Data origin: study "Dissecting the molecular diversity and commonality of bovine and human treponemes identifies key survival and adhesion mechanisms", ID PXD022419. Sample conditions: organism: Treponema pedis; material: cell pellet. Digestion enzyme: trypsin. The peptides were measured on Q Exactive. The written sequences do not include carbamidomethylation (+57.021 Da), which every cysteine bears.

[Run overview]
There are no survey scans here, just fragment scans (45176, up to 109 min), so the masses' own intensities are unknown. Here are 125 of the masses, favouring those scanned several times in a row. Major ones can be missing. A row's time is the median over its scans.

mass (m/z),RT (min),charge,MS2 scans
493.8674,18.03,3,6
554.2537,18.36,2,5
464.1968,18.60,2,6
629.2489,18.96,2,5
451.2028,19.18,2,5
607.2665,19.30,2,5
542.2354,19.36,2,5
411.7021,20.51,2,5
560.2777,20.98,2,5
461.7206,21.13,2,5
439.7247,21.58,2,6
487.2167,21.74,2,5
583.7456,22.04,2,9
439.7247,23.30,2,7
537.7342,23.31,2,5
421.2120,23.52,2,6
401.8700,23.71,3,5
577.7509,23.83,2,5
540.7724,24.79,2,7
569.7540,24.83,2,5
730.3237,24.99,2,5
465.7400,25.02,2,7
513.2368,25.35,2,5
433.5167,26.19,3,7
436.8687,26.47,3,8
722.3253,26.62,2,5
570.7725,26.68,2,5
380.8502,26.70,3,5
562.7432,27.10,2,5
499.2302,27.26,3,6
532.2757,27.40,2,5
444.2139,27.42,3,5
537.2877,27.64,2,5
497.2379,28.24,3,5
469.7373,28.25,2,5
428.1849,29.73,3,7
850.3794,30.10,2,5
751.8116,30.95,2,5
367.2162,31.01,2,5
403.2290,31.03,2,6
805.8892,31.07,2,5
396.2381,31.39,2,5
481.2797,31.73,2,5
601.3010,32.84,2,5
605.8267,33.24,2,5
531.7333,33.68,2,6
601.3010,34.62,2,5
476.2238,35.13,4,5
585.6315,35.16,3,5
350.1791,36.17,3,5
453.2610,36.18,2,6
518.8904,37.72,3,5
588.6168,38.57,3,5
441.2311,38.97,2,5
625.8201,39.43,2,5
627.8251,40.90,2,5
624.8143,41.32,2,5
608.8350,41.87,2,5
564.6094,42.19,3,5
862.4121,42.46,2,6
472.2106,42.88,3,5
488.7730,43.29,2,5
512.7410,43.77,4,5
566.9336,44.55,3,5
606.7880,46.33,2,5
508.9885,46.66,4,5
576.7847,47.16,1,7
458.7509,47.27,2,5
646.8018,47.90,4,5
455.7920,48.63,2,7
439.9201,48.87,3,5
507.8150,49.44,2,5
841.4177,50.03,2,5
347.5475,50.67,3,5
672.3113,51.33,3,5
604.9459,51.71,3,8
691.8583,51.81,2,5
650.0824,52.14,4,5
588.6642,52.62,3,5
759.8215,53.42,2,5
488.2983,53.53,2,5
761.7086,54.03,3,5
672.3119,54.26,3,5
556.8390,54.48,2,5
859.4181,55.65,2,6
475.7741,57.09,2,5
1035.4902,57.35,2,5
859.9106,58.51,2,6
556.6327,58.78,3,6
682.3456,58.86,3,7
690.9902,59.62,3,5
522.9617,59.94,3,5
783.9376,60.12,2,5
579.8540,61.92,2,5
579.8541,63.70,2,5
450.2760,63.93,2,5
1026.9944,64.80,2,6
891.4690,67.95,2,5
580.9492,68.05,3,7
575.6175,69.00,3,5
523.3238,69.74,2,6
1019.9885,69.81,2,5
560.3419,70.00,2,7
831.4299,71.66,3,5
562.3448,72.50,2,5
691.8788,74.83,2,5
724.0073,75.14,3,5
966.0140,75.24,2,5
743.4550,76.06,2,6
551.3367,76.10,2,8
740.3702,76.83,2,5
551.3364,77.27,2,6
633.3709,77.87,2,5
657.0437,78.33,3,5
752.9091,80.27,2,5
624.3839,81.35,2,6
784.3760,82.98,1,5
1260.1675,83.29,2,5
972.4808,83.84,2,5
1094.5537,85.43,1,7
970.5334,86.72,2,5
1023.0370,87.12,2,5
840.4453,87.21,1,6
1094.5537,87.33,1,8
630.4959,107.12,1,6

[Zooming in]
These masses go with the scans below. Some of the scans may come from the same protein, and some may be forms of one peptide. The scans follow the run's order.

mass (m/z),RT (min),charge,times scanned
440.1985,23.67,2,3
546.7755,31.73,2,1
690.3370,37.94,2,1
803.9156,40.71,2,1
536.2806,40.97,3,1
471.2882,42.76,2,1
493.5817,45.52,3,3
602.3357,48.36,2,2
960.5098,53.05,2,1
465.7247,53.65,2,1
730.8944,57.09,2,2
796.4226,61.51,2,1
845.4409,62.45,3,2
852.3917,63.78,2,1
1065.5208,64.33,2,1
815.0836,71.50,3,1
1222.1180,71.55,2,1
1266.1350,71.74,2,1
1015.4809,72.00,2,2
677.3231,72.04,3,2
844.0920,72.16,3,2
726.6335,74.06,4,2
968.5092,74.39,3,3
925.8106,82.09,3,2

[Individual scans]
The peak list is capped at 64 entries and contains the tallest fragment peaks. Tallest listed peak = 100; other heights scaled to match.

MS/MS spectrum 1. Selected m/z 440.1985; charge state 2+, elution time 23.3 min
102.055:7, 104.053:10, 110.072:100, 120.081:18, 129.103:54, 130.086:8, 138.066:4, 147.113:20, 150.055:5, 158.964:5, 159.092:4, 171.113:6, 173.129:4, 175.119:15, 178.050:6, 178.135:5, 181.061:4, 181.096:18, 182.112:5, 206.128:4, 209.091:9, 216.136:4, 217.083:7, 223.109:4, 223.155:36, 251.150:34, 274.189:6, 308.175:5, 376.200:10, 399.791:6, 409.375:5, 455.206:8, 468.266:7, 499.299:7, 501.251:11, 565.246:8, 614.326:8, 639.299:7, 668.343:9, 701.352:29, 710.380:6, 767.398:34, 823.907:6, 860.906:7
Marked peaks: 104.053: immonium M, 110.072: immonium H, 129.103: y1-H2O, 130.086: y1-NH3, 147.113: y1, 223.155: a2, 251.150: b2, 308.175: b3, 455.206: b4, 565.246: y5-CH4SO
Candidate: HLGM[+15.9949]MM[+15.9949]K
Posterior probability: 0.50
Runners-up: HLGM[+15.9949]M[+15.9949]MK (prob. 0.40); HLGMM[+15.9949]M[+15.9949]K (prob. 0.05)
The doubt is over which residue is modified.

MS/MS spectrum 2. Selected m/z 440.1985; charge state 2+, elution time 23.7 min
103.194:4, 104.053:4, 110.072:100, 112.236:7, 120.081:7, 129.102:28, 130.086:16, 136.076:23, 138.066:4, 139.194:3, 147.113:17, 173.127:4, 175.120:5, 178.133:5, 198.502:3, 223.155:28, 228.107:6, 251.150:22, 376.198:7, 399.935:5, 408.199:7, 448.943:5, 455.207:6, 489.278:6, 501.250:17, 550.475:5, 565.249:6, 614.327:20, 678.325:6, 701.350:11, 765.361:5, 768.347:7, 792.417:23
Marked peaks: 104.053: immonium M, 110.072: immonium H, 129.102: y1-H2O, 130.086: y1-NH3, 147.113: y1, 223.155: a2, 228.107: b4^2, 251.150: b2, 408.199: parent-CH4SO^2, 455.207: b4, 565.249: y5-CH4SO
Candidate: HLGM[+15.9949]MM[+15.9949]K
Posterior probability: 0.45
Runners-up: HLGM[+15.9949]M[+15.9949]MK (prob. 0.45)
The doubt is over which residue is modified.

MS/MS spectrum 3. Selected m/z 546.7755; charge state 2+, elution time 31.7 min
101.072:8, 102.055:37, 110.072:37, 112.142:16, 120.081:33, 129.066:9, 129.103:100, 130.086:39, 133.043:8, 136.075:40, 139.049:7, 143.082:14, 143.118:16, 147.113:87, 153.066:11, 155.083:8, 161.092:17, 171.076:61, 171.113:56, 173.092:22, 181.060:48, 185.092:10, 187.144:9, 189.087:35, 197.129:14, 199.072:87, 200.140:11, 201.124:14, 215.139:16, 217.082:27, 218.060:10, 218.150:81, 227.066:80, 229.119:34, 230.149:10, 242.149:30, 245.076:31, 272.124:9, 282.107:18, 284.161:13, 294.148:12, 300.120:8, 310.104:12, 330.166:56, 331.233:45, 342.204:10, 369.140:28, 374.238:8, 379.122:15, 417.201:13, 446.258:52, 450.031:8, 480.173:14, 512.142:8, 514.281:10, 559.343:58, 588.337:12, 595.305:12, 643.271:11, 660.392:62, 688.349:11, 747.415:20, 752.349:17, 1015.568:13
Marked peaks: 102.055: a1, 129.103: y1-H2O, 130.086: y1-NH3, 147.113: y1, 200.140: y2-H2O, 201.124: y2-NH3, 217.082: a2, 218.150: y2, 227.066: b2-H2O, 245.076: b2, 330.166: int TLD, 331.233: y3, 342.204: int LDL, 446.258: y4, 559.343: y5, 660.392: y6
Candidate: EDTSTLDLAK
Posterior probability: 0.99

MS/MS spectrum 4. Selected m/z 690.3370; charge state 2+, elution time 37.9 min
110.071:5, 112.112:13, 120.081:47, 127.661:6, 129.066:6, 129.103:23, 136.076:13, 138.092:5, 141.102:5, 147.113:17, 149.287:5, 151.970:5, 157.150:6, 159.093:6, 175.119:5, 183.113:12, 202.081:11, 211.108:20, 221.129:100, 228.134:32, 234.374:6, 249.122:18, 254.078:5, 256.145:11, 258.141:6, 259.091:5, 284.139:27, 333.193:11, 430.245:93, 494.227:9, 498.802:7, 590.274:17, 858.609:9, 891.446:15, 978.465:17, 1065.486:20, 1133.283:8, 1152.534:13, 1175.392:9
Marked peaks: 129.103: y1-H2O, 147.113: y1, 159.093: immonium W, 202.081: int NS, 211.108: b2-NH3, 228.134: b2, 256.145: int PW-CO, 284.139: int PW, 333.193: y2, 430.245: y3, 590.274: y4, 891.446: y7, 978.465: y8, 1152.534: y10
Candidate: INSSSSLTCPWK
Posterior probability: 0.99

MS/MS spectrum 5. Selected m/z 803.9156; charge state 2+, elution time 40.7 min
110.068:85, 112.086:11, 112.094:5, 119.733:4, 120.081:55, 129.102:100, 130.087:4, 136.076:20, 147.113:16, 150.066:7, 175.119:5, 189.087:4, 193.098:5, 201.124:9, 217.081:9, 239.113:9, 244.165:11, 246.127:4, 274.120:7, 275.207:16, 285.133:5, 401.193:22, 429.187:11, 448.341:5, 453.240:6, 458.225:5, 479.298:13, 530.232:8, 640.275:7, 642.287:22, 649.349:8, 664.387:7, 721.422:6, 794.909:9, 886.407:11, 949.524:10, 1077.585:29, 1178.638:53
Marked peaks: 110.068: immonium H, 120.081: immonium F, 129.102: y1-H2O, 130.087: y1-NH3, 147.113: y1, 239.113: int HT, 274.120: b3-H2O, 275.207: y2, 285.133: int FH, 401.193: a4, 429.187: b4, 479.298: y4, 530.232: b5, 640.275: b7-H2O, 649.349: y12-H2O^2, 721.422: y6, 794.909: parent-H2O^2, 886.407: b9, 949.524: y8, 1077.585: y10, 1178.638: y11
Candidate: GSFHTGALDLEGFKK
Posterior probability: 0.99

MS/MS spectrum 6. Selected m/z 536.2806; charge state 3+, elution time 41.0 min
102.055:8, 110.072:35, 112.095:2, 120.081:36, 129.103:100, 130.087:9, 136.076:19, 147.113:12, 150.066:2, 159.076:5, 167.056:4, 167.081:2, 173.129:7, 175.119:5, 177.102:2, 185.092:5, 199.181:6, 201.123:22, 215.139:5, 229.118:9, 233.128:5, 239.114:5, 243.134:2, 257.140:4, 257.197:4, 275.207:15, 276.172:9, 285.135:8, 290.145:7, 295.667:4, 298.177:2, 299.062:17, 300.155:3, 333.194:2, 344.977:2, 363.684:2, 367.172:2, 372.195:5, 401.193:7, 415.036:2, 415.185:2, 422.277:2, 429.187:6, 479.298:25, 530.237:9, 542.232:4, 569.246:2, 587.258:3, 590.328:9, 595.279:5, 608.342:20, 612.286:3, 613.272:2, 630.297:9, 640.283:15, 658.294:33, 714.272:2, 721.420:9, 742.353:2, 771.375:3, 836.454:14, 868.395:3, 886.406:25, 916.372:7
The same neutral mass as scan 5, at another charge and at about the same time. Shared peaks include that scan's b4, b5, b9, y1, y2, y4 and y6.
Marked peaks: 102.055: immonium E, 110.072: immonium H, 120.081: immonium F, 129.103: y1-H2O, 130.087: y1-NH3, 147.113: y1, 159.076: int TG, 201.123: int LD-CO, 215.139: int LE-CO, 229.118: int LD, 239.114: int HT, 243.134: int LE, 257.140: int FH-CO, 257.197: y2-H2O, 275.207: y2, 276.172: int FK, 285.135: int FH, 295.667: y5-H2O^2, 300.155: int ALD, 333.194: int GFK, 367.172: int HTGA, 401.193: a4, 415.185: int DLEG, 422.277: y3, 429.187: b4, 479.298: y4, 530.237: b5, 569.246: b6-H2O, 587.258: b6, 590.328: y5-H2O, 608.342: y5, 630.297: a7, 640.283: b7-H2O, 658.294: b7, 721.420: y6, 771.375: b8, 836.454: y7, 868.395: b9-H2O, 886.406: b9
Candidate: GSFHTGALDLEGFKK
Posterior probability: 0.99

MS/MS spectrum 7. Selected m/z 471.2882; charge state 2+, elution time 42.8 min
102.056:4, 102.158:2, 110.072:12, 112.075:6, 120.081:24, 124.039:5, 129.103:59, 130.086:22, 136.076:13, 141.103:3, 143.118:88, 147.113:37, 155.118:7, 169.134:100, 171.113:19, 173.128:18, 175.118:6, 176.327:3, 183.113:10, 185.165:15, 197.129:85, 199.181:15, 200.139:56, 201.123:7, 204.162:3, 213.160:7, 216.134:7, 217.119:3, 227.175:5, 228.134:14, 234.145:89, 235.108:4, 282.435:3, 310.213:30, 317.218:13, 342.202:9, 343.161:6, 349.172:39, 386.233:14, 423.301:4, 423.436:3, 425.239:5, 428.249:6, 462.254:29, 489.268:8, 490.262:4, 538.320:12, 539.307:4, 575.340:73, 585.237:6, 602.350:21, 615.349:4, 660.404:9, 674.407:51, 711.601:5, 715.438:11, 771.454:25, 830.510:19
Marked peaks: 129.103: y1-H2O, 130.086: y1-NH3, 143.118: a2, 147.113: y1, 169.134: int PV-CO, 171.113: b2, 185.165: int VI-CO, 197.129: int PV, 199.181: int IL-CO, 213.160: int VI, 216.134: y2-H2O, 217.119: y2-NH3, 227.175: int IL, 234.145: y2, 310.213: int IPV, 342.202: int ILD, 349.172: y3, 386.233: y7^2, 462.254: y4, 538.320: int PVILD, 575.340: y5, 674.407: y6, 771.454: y7
Candidate: GIPVILDSK
Posterior probability: 0.99

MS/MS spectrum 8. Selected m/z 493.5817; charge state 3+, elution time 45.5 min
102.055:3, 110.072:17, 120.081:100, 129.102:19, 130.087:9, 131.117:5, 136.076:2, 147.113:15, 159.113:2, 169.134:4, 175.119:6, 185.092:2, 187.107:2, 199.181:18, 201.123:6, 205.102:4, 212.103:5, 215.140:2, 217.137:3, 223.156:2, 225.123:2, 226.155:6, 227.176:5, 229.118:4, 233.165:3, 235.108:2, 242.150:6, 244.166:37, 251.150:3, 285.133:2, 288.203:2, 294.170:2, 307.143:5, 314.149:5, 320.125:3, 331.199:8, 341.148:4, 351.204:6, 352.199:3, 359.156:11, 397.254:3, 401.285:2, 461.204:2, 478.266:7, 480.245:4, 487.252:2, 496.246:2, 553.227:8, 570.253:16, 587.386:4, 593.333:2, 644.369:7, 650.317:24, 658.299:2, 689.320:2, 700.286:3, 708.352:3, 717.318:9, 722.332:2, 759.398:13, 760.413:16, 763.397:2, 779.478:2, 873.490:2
Against scan 5, the neutral mass is about 128.09 Da lighter. The peaks in common include scan 5's y1. Shifted by that mass: that scan's y4 to 351.204 (y3 here), y6 to 593.333 (y5 here).
Marked peaks: 102.055: immonium E, 110.072: immonium H, 120.081: immonium F, 129.102: y1-H2O, 130.087: y1-NH3, 147.113: y1, 242.150: int GAL, 351.204: y3, 480.245: y4, 593.333: y5, 658.299: b7, 708.352: y6
Candidate: GSFHTGALDLEGFK
Posterior probability: 0.90
Further peaks fit a co-eluting peptide: KDDPNFLGDFSPK (3+, m/z 493.91): 244.166: y2, 331.199: y3, 359.156: b3, 478.266: y4, 570.253: b5, 650.317: y6, 717.318: b6, 763.397: y7

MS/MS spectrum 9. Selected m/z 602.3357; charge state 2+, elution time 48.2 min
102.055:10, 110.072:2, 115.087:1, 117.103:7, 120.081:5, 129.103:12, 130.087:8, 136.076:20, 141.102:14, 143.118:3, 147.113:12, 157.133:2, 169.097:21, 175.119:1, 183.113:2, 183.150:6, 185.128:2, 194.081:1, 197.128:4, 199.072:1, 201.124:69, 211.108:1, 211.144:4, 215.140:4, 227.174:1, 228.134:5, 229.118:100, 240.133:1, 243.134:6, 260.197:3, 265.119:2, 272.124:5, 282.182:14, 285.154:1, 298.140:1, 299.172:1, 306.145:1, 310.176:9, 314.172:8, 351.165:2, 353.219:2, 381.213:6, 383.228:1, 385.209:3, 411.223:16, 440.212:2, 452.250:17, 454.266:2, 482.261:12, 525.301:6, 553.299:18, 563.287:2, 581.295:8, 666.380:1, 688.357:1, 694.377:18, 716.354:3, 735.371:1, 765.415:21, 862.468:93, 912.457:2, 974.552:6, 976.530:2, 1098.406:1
Marked peaks: 102.055: immonium E, 129.103: y1-H2O, 130.087: y1-NH3, 136.076: immonium Y, 141.102: int PA-CO, 147.113: y1, 157.133: int AL-CO, 169.097: int PA, 183.150: int LP-CO, 185.128: int AL, 201.124: a2, 211.108: b2-H2O, 211.144: int LP, 215.140: int EL-CO, 229.118: b2, 243.134: int EL, 272.124: int EAA, 282.182: int LPA, 306.145: int AAY, 310.176: y2, 314.172: int ALE, 381.213: y3, 385.209: int ALEA, 411.223: int ELPA, 452.250: y4, 482.261: int PALEA, 553.299: int PALEAA, 563.287: y5-H2O, 581.295: y5, 694.377: y6, 765.415: y7, 862.468: y8
Candidate: VELPALEAAYK
Posterior probability: 0.99

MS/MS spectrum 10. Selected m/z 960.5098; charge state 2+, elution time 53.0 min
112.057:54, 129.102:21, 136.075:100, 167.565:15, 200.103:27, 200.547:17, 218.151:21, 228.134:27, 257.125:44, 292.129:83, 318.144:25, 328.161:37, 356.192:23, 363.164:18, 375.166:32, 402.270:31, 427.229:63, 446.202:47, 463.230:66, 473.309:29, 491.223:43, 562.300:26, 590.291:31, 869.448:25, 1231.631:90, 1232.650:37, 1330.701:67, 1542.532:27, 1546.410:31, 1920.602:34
Marked peaks: 129.102: y1-H2O, 136.075: immonium Y, 200.103: int AGA, 218.151: y2, 228.134: int GAV, 257.125: int AGAG, 292.129: b3, 363.164: b4, 402.270: y4, 463.230: a6, 473.309: y5, 491.223: b6, 562.300: a7, 590.291: b7, 1231.631: y13, 1330.701: y14
Candidate: YAGAGAVVGATGTEELAAIAK
Posterior probability: 0.90

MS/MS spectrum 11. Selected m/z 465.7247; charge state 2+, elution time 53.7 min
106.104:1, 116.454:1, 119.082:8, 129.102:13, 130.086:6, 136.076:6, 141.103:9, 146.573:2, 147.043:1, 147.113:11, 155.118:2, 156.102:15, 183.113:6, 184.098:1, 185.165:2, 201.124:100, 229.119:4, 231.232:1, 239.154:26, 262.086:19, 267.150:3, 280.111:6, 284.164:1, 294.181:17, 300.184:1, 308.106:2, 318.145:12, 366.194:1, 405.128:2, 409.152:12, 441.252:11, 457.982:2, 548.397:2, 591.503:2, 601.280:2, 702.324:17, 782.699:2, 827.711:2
Marked peaks: 129.102: y1-H2O, 130.086: y1-NH3, 147.113: y1, 201.124: a2, 229.119: b2, 262.086: int TC, 280.111: int CF-CO, 294.181: y2, 308.106: int CF, 409.152: int TCF, 441.252: y3, 601.280: y4, 702.324: y5
Candidate: DITCFFK
Posterior probability: 0.99

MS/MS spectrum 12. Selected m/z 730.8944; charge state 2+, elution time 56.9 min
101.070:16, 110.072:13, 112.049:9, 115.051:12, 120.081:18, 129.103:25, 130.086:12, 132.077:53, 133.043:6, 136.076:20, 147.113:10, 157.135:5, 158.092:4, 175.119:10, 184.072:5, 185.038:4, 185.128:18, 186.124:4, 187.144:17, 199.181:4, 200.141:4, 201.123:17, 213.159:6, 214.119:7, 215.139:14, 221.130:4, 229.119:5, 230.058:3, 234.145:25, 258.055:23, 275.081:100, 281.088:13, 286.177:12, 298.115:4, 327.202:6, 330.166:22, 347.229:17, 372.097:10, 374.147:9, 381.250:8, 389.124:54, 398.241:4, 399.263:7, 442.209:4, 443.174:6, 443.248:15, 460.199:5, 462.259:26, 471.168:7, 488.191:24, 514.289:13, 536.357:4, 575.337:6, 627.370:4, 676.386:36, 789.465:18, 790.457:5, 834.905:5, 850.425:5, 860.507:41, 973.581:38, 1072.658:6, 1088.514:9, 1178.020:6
Marked peaks: 129.103: y1-H2O, 130.086: y1-NH3, 133.043: immonium C(cam), 147.113: y1, 157.135: int IA-CO, 185.128: int IA, 186.124: int NV-CO, 187.144: int IT-CO, 201.123: int LS, 213.159: int VI, 214.119: int NV, 215.139: int IT, 229.119: int ID, 234.145: y2, 258.055: b2-NH3, 275.081: b2, 286.177: int AIT, 327.202: int NVI, 330.166: int TID, 347.229: y3, 372.097: b3-NH3, 374.147: int CNV, 389.124: b3, 398.241: int NVIA, 399.263: int IAIT, 443.248: int ITID, 460.199: a4, 462.259: y4, 471.168: b4-NH3, 488.191: b4, 575.337: y5, 676.386: y6, 789.465: y7, 860.507: y8, 973.581: y9, 1072.658: y10
Candidate: NCNVIAITIDLSK
Posterior probability: 0.99

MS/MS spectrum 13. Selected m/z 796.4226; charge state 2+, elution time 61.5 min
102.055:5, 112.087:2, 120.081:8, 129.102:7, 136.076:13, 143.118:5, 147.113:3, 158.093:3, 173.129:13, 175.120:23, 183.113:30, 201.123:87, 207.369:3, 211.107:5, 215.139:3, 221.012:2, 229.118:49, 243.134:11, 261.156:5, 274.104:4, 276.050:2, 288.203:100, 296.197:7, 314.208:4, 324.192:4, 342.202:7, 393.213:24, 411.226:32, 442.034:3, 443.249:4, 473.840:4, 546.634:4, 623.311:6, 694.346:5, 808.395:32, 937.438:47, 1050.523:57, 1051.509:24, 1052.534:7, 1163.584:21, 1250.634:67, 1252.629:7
Marked peaks: 102.055: a1, 112.087: immonium R-NH3, 136.076: immonium Y, 158.093: y1-NH3, 175.120: y1, 201.123: a2, 211.107: b2-H2O, 215.139: int LE-CO, 229.118: b2, 243.134: int LE, 288.203: y2, 314.208: a3, 324.192: b3-H2O, 342.202: b3, 411.226: b4-H2O, 443.249: int SILE, 623.311: y5, 694.346: y6, 808.395: y7, 937.438: y8, 1050.523: y9, 1250.634: y11
Candidate: EVISILENAGYDLR
Posterior probability: 0.99

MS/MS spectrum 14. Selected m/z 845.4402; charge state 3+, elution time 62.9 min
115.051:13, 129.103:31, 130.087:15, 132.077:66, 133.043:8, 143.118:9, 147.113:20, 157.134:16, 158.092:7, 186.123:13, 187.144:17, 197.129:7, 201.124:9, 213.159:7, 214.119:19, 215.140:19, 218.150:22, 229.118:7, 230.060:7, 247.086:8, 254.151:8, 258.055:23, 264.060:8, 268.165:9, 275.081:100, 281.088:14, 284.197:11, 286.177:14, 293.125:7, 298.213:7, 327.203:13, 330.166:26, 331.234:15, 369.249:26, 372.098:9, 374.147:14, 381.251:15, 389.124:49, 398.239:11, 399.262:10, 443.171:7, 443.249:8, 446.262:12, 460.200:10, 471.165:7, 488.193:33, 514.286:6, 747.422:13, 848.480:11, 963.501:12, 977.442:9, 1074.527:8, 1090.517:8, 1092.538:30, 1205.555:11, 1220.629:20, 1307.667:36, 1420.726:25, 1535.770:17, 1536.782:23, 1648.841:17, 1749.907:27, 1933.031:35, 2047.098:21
Compared with scan 12, the neutral mass is about 1073.52 Da heavier. The peaks in common include that scan's b2, b3, b4 and y1. Moved by the same mass: scan 12's y2 to 1307.667 (y12 here), y4 to 1535.770 (y14 here), y5 to 1648.841 (y15 here), y6 to 1749.907 (y16 here), y9 to 2047.098 (y19 here).
Marked peaks: 129.103: y1-H2O, 130.087: y1-NH3, 133.043: immonium C(cam), 147.113: y1, 186.123: int NV-CO, 187.144: int IT-CO, 197.129: int IT-H2O, 201.124: y2-NH3, 213.159: int VI, 214.119: int NV, 215.140: int IT, 218.150: y2, 229.118: int ID, 247.086: a2, 258.055: b2-NH3, 268.165: int AIT-H2O, 275.081: b2, 284.197: int VIA, 286.177: int AIT, 298.213: int IAI, 327.203: int NVI, 330.166: int TID, 331.234: y3, 372.098: b3-NH3, 374.147: int CNV, 389.124: b3, 398.239: int NVIA, 399.262: int IAIT, 443.249: int ITID, 446.262: y4, 460.200: a4, 471.165: b4-NH3, 488.193: b4, 747.422: y7, 848.480: y8, 963.501: y9, 1074.527: y10-H2O, 1092.538: y10, 1220.629: y11, 1307.667: y12, 1535.770: y14, 1536.782: y14 isotope, 1648.841: y15, 1749.907: y16, 2047.098: y19
Candidate: NCNVIAITIDLSKEDTSTLDLAK
Posterior probability: 0.99

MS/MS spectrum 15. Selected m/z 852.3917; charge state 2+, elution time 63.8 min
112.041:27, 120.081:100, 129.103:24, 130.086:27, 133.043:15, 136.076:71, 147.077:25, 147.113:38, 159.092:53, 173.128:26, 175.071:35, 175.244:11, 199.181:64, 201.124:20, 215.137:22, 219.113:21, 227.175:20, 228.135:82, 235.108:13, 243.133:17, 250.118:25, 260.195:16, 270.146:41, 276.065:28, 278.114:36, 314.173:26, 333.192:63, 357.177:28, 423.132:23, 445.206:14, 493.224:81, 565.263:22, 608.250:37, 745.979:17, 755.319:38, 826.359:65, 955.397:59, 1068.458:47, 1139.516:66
Marked peaks: 120.081: immonium F, 129.103: y1-H2O, 130.086: y1-NH3, 133.043: immonium C(cam), 136.076: immonium Y, 147.077: a2, 147.113: y1, 159.092: immonium W, 173.128: int SL-CO, 175.071: b2, 201.124: int SL, 215.137: int IE-CO, 219.113: int AF, 228.135: int LN, 235.108: int YA, 243.133: int IE, 250.118: int NY-CO, 270.146: b3-H2O, 276.065: int DC, 278.114: int NY, 314.173: int AIE, 333.192: y2, 423.132: int FDC, 493.224: y3, 565.263: b5, 608.250: y4, 755.319: y5, 826.359: y6, 955.397: y7, 1139.516: y9
Candidate: SSLNYAIEAFDCWK
Posterior probability: 0.99

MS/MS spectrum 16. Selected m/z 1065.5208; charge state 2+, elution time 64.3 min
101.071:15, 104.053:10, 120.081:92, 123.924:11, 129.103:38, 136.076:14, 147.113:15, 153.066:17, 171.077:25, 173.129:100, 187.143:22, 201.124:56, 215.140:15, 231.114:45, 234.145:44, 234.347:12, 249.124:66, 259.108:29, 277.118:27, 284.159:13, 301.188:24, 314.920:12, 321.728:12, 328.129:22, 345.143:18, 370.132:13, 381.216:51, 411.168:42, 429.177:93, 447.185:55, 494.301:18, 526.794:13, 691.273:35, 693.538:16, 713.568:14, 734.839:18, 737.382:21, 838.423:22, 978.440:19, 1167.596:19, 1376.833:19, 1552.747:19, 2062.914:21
Marked peaks: 120.081: immonium F, 129.103: y1-H2O, 147.113: y1, 234.145: y2, 249.124: a2, 259.108: b2-H2O, 277.118: b2, 345.143: int TNE, 381.216: y3, 447.185: b4-H2O, 494.301: y4, 737.382: y6, 838.423: y7, 978.440: b9, 1552.747: y14
Candidate: EFSTIDLDGNTVTNEIFSK
Posterior probability: 0.99

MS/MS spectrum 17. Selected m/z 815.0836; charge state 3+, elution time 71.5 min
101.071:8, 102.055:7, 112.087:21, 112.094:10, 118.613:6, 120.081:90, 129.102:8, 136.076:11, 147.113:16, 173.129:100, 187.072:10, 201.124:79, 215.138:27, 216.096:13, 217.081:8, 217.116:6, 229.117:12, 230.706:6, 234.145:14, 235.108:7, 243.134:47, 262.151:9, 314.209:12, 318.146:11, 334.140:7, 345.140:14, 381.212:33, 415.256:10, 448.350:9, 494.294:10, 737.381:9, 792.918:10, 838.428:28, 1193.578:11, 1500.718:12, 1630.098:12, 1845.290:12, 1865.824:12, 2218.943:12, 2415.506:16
Relative to scan 16, the neutral mass is about 313.20 Da heavier. Recurring here: scan 16's y1, y2, y3, y4, y6 and y7.
Marked peaks: 102.055: immonium E, 120.081: immonium F, 129.102: y1-H2O, 147.113: y1, 173.129: a2, 201.124: b2, 215.138: int TI, 216.096: int NT, 217.116: y2-NH3, 229.117: int ID, 234.145: y2, 235.108: int FS, 243.134: int LE, 314.209: b3, 345.140: int TNE, 381.212: y3, 494.294: y4, 737.381: y6, 838.428: y7
Candidate: TVLEFSTIDLDGNTVTNEIFSK
Posterior probability: 0.90

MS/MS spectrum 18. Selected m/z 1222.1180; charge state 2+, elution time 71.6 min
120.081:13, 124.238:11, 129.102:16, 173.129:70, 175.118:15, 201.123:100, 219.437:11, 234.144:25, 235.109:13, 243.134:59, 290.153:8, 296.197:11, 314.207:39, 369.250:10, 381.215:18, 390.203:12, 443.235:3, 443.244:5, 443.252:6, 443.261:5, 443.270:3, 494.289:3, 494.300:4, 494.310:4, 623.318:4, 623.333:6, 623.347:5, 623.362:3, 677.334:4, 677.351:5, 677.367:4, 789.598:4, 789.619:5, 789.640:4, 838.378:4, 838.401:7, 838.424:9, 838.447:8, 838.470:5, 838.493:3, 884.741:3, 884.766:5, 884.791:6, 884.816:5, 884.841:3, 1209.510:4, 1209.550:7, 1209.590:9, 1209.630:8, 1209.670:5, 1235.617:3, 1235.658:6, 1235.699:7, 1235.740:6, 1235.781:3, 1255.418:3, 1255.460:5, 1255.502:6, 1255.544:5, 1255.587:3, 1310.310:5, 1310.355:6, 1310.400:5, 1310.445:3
The same neutral mass as scan 17, in a different charge state and at about the same time. Shared peaks include scan 17's b2, b3, y2, y3, y4 and y7.
Marked peaks: 120.081: immonium F, 129.102: y1-H2O, 173.129: a2, 201.123: b2, 234.144: y2, 235.109: int FS, 243.134: int LE, 296.197: b3-H2O, 314.207: b3, 381.215: y3, 390.203: int LEF, 443.252: b4, 494.300: y4, 623.333: y5, 677.351: b6, 838.424: y7, 1209.630: y11
Candidate: TVLEFSTIDLDGNTVTNEIFSK
Posterior probability: 0.90

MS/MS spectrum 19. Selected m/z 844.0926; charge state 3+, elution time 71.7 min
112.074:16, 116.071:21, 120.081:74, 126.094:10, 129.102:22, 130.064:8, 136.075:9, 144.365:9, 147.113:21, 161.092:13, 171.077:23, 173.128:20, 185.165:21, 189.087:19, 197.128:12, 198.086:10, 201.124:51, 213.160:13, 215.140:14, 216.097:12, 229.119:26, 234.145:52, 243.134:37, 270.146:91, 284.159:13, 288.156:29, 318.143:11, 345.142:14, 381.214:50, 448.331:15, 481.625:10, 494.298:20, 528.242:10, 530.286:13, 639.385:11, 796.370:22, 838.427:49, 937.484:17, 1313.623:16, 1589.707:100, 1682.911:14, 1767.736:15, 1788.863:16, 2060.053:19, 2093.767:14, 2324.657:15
Against scan 17, this peptide measures about 87.03 Da heavier. The peaks in common include scan 17's y1, y2, y3, y4 and y7. Moved by the same mass: scan 17's b2 to 288.156 (b3 here).
Marked peaks: 120.081: immonium F, 129.102: y1-H2O, 147.113: y1, 161.092: a2, 171.077: b2-H2O, 173.128: int TV-CO, 185.165: int VL-CO, 189.087: b2, 197.128: int TI-H2O, 198.086: int NT-H2O, 201.124: int TV, 213.160: int VL, 215.140: int TI, 216.097: int NT, 229.119: int ID, 234.145: y2, 243.134: int LE, 270.146: b3-H2O, 288.156: b3, 345.142: int TNE, 381.214: y3, 494.298: y4, 530.286: b5, 838.427: y7
Candidate: STVLEFSTIDLDGNTVTNEIFSK
Posterior probability: 0.90

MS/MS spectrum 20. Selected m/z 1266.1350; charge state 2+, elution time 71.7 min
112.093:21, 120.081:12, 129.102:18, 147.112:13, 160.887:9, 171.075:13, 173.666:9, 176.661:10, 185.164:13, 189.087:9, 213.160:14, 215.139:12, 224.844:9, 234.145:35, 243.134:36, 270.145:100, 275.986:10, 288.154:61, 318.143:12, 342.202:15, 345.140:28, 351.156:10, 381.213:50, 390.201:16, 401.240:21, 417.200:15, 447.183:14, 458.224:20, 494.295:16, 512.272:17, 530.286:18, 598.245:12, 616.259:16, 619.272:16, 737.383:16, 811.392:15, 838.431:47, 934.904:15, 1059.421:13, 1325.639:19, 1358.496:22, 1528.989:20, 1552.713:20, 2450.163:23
Marked peaks: 120.081: immonium F, 129.102: y1-H2O, 147.112: y1, 171.075: b2-H2O, 185.164: int VL-CO, 189.087: b2, 213.160: int VL, 215.139: int TI, 234.145: y2, 243.134: int LE, 270.145: b3-H2O, 288.154: b3, 342.202: int VLE, 345.140: int TNE, 381.213: y3, 390.201: int LEF, 401.240: b4, 417.200: int STID, 458.224: int TNEI, 494.295: y4, 512.272: b5-H2O, 530.286: b5, 737.383: y6, 838.431: y7
Candidate: STVLEFSTIDLDGNTVTNEIFSK at M+1
Posterior probability: 0.85
Runners-up: anything else (prob. 0.15)

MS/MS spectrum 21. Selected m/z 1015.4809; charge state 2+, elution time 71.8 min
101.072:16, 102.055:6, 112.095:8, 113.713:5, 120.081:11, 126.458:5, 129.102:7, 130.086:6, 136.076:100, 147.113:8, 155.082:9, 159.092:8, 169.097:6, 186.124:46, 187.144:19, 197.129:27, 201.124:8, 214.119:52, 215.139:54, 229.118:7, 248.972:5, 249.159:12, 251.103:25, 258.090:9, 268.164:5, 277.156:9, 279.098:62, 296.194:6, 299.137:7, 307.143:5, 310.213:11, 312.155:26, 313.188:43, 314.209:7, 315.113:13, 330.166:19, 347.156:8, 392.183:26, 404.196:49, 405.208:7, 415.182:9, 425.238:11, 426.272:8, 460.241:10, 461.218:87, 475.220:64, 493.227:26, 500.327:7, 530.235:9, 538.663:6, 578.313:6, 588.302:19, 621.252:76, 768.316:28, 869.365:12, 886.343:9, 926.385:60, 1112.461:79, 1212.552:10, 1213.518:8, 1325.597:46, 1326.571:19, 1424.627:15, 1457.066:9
Marked peaks: 120.081: immonium F, 129.102: y1-H2O, 130.086: y1-NH3, 136.076: immonium Y, 147.113: y1, 155.082: int GP, 159.092: immonium W, 186.124: int VN-CO, 187.144: int LT-CO, 197.129: int LT-H2O, 201.124: int DL-CO, 214.119: int VN, 215.139: int LT, 229.118: int DL, 251.103: a2, 258.090: int PC, 279.098: b2, 296.194: int TLV-H2O, 307.143: y2, 312.155: int DLT-H2O, 313.188: int VNV, 314.209: int TLV, 315.113: int CGP, 330.166: int DLT, 392.183: b3, 404.196: y3, 426.272: int LVNV, 461.218: y4, 475.220: b4-H2O, 493.227: b4, 588.302: b5-H2O, 621.252: y5, 768.316: y6, 869.365: y7, 926.385: y8, 1112.461: y9
Candidate: YDLTLVNVWGTFCGPCK
Posterior probability: 0.99

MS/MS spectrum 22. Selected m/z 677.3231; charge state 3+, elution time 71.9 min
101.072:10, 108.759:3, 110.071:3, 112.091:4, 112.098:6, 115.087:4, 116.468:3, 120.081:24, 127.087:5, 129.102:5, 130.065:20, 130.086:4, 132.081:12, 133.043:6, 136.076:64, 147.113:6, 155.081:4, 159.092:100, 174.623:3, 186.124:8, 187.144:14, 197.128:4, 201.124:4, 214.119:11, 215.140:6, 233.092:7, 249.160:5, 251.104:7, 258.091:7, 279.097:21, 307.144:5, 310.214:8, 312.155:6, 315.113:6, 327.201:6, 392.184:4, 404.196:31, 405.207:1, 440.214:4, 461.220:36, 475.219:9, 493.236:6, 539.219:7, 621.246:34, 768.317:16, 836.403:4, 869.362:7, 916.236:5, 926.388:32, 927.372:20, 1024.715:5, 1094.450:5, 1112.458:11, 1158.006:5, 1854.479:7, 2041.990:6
Same neutral mass as scan 21, in a different charge state and at about the same time. The peaks in common include that scan's y2, y3, y4, y5, y6, y7, y8 and y9.
Marked peaks: 120.081: immonium F, 127.087: int GP-CO, 129.102: y1-H2O, 130.086: y1-NH3, 133.043: immonium C(cam), 136.076: immonium Y, 147.113: y1, 155.081: int GP, 159.092: immonium W, 186.124: int VN-CO, 187.144: int LT-CO, 197.128: int LT-H2O, 214.119: int VN, 215.140: int LT, 251.104: a2, 258.091: int PC, 279.097: b2, 307.144: y2, 315.113: int CGP, 327.201: int LVN, 392.184: b3, 404.196: y3, 461.220: y4, 475.219: b4-H2O, 493.236: b4, 621.246: y5, 768.317: y6, 869.362: y7, 926.388: y8, 1094.450: y9-H2O, 1112.458: y9
Candidate: YDLTLVNVWGTFCGPCK
Posterior probability: 0.99

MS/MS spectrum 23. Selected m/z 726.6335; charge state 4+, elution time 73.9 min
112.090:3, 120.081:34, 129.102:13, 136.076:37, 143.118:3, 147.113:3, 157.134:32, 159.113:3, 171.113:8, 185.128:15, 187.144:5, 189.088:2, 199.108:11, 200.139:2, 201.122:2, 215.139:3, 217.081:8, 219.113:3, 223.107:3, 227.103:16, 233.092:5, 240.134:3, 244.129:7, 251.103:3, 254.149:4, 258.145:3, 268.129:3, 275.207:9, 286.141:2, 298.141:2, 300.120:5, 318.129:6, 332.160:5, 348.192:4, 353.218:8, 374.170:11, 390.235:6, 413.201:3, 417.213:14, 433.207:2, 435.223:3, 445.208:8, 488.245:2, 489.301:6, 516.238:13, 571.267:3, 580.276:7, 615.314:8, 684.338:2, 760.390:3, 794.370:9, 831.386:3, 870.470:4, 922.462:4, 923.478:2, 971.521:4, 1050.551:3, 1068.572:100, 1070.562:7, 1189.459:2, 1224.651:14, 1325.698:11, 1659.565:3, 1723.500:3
Marked peaks: 120.081: immonium F, 129.102: y1-H2O, 136.076: immonium Y, 143.118: int AV-CO, 147.113: y1, 157.134: a2, 171.113: int AV, 185.128: b2, 187.144: int TL-CO, 189.088: int TS, 199.108: int PT, 201.122: int VT, 215.139: int TL, 217.081: int TD, 219.113: int FA, 223.107: int YS-CO, 227.103: int PE, 233.092: int YS-H2O, 240.134: int TGV-H2O, 244.129: int DK, 251.103: int YS, 254.149: int GVP, 258.145: int TGV, 268.129: int PTS-H2O, 275.207: y2, 286.141: int PTS, 300.120: int TDT-H2O, 318.129: int TDT, 348.192: b3, 374.170: int PEF, 390.235: y3, 413.201: int SVPE, 417.213: b4-H2O, 433.207: int PTSF, 435.223: b4, 445.208: int PEFA, 489.301: y4, 580.276: int PTSFF, 615.314: int PEFAAV, 760.390: b7, 870.470: y7, 971.521: y8, 1050.551: y9-H2O, 1068.572: y9, 1224.651: y11, 1325.698: y12
Candidate: ALYSVPEFAAVTDTLTGVPTSFFVDKK
Posterior probability: 0.99

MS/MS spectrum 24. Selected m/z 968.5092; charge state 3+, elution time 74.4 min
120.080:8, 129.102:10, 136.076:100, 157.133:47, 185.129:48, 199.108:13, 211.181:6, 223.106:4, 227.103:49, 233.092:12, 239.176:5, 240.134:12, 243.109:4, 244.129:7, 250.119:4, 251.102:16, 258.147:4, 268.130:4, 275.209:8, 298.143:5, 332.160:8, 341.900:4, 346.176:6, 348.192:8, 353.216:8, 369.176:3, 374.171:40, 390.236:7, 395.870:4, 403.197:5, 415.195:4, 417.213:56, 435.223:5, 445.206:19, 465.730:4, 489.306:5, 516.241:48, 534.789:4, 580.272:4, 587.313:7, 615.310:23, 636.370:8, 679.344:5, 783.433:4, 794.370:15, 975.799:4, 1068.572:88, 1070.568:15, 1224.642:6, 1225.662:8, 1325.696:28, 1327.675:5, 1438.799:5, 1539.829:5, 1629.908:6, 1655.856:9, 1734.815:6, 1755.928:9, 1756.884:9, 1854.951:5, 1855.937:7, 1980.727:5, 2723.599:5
Same neutral mass as scan 23, in a different charge state. Shared peaks include that scan's b3, b4, y2, y3, y4, y9, y11 and y12.
Marked peaks: 120.080: immonium F, 129.102: y1-H2O, 136.076: immonium Y, 157.133: a2, 185.129: b2, 199.108: int PT, 223.106: int YS-CO, 227.103: int PE, 233.092: int YS-H2O, 240.134: int TGV-H2O, 244.129: int DK, 251.102: int YS, 258.147: int TGV, 275.209: y2, 348.192: b3, 374.171: int PEF, 390.236: y3, 417.213: b4-H2O, 435.223: b4, 445.206: int PEFA, 489.306: y4, 516.241: int PEFAA, 534.789: y9^2, 580.272: int PTSFF, 615.310: int PEFAAV, 636.370: y5, 679.344: int PTSFFV, 783.433: y6, 1068.572: y9, 1224.642: y11, 1325.696: y12, 1438.799: y13, 1539.829: y14, 1755.928: y16, 1854.951: y17
Candidate: ALYSVPEFAAVTDTLTGVPTSFFVDKK
Posterior probability: 0.99

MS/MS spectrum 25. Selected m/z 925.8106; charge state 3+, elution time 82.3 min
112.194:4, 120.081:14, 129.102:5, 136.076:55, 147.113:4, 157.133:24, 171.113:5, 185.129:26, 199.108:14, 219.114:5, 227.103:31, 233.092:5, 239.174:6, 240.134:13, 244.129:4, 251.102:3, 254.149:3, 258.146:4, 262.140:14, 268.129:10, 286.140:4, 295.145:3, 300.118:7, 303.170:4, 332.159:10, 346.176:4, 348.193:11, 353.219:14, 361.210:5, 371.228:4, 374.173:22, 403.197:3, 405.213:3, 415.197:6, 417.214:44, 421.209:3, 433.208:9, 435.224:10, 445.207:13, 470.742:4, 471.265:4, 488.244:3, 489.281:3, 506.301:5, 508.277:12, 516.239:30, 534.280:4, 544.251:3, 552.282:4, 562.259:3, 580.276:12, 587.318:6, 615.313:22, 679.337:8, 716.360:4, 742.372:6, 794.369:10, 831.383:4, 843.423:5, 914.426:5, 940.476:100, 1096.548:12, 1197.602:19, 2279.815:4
Against scan 23, the neutral mass is about 128.09 Da lighter. Recurring here: that scan's b2, b3, b4 and y1. Shifted by that mass: scan 23's y3 to 262.140 (y2 here), y4 to 361.210 (y3 here), y7 to 742.372 (y6 here), y8 to 843.423 (y7 here), y9 to 940.476 (y8 here).
Marked peaks: 120.081: immonium F, 129.102: y1-H2O, 136.076: immonium Y, 147.113: y1, 157.133: a2, 171.113: int AV, 185.129: b2, 199.108: int PT, 219.114: int FA, 227.103: int PE, 233.092: int YS-H2O, 240.134: int TGV-H2O, 244.129: y2-H2O, 251.102: int YS, 254.149: int GVP, 258.146: int TGV, 262.140: y2, 268.129: int PTS-H2O, 286.140: int PTS, 295.145: int FF, 348.193: b3, 361.210: y3, 371.228: int LTGV, 374.173: int PEF, 417.214: b4-H2O, 433.208: int PTSF, 435.224: b4, 445.207: int PEFA, 470.742: y8^2, 508.277: y4, 580.276: int PTSFF, 615.313: int PEFAAV, 742.372: y6, 843.423: y7, 940.476: y8, 1096.548: y10, 1197.602: y11
Candidate: ALYSVPEFAAVTDTLTGVPTSFFVDK
Posterior probability: 0.90

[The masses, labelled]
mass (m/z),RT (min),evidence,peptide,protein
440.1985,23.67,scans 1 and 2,HLGM[+15.9949]MM[+15.9949]K (site uncertain),Thioredoxin (S6A8U8)
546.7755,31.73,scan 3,EDTSTLDLAK,Thioredoxin (S6A8U8)
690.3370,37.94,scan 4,INSSSSLTCPWK,pyrF
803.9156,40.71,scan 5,GSFHTGALDLEGFKK,Thioredoxin (S6A8U8)
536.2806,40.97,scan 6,GSFHTGALDLEGFKK,Thioredoxin (S6A8U8)
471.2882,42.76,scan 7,GIPVILDSK,pyrF
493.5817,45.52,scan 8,GSFHTGALDLEGFK,Thioredoxin (S6A8U8)
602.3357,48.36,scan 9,VELPALEAAYK,Thioredoxin (S6A8U8)
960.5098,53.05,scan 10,YAGAGAVVGATGTEELAAIAK,pyrF
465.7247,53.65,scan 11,DITCFFK,pyrF
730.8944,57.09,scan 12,NCNVIAITIDLSK,Thioredoxin (S6A8U8)
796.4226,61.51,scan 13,EVISILENAGYDLR,pyrF
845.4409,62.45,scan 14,NCNVIAITIDLSKEDTSTLDLAK,Thioredoxin (S6A8U8)
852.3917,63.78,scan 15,SSLNYAIEAFDCWK,pyrF
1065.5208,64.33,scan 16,EFSTIDLDGNTVTNEIFSK,Thioredoxin (S6A8U8)
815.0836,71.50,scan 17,TVLEFSTIDLDGNTVTNEIFSK,Thioredoxin (S6A8U8)
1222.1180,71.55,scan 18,TVLEFSTIDLDGNTVTNEIFSK,Thioredoxin (S6A8U8)
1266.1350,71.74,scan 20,STVLEFSTIDLDGNTVTNEIFSK at M+1,Thioredoxin (S6A8U8)
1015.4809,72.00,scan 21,YDLTLVNVWGTFCGPCK,Thioredoxin (S6A8U8)
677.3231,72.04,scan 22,YDLTLVNVWGTFCGPCK,Thioredoxin (S6A8U8)
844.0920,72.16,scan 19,STVLEFSTIDLDGNTVTNEIFSK,Thioredoxin (S6A8U8)
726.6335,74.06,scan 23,ALYSVPEFAAVTDTLTGVPTSFFVDKK,Thioredoxin (S6A8U8)
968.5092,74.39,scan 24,ALYSVPEFAAVTDTLTGVPTSFFVDKK,Thioredoxin (S6A8U8)
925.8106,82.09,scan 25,ALYSVPEFAAVTDTLTGVPTSFFVDK,Thioredoxin (S6A8U8)

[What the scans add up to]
- Scans 1, 2, 3, 5, 6, 8, 9, 12, 14, 16, 17, 18, 19, 20, 21, 22, 23, 24 and 25: 13 peptides of Thioredoxin (TPE_1980, S6A8U8, Treponema pedis). These scans cover residues 61-111, 117-139, 151-177, 183-197 and 202-208 of its 208 residues.
- Scans 4, 7, 10, 11, 13 and 15: 6 peptides of Orotidine-5'-phosphate decarboxylase (pyrF, S6A4J5, Treponema pedis). These scans cover residues 39-45, 98-106, 113-126, 194-214, 238-251 and 255-266 of its 294 residues.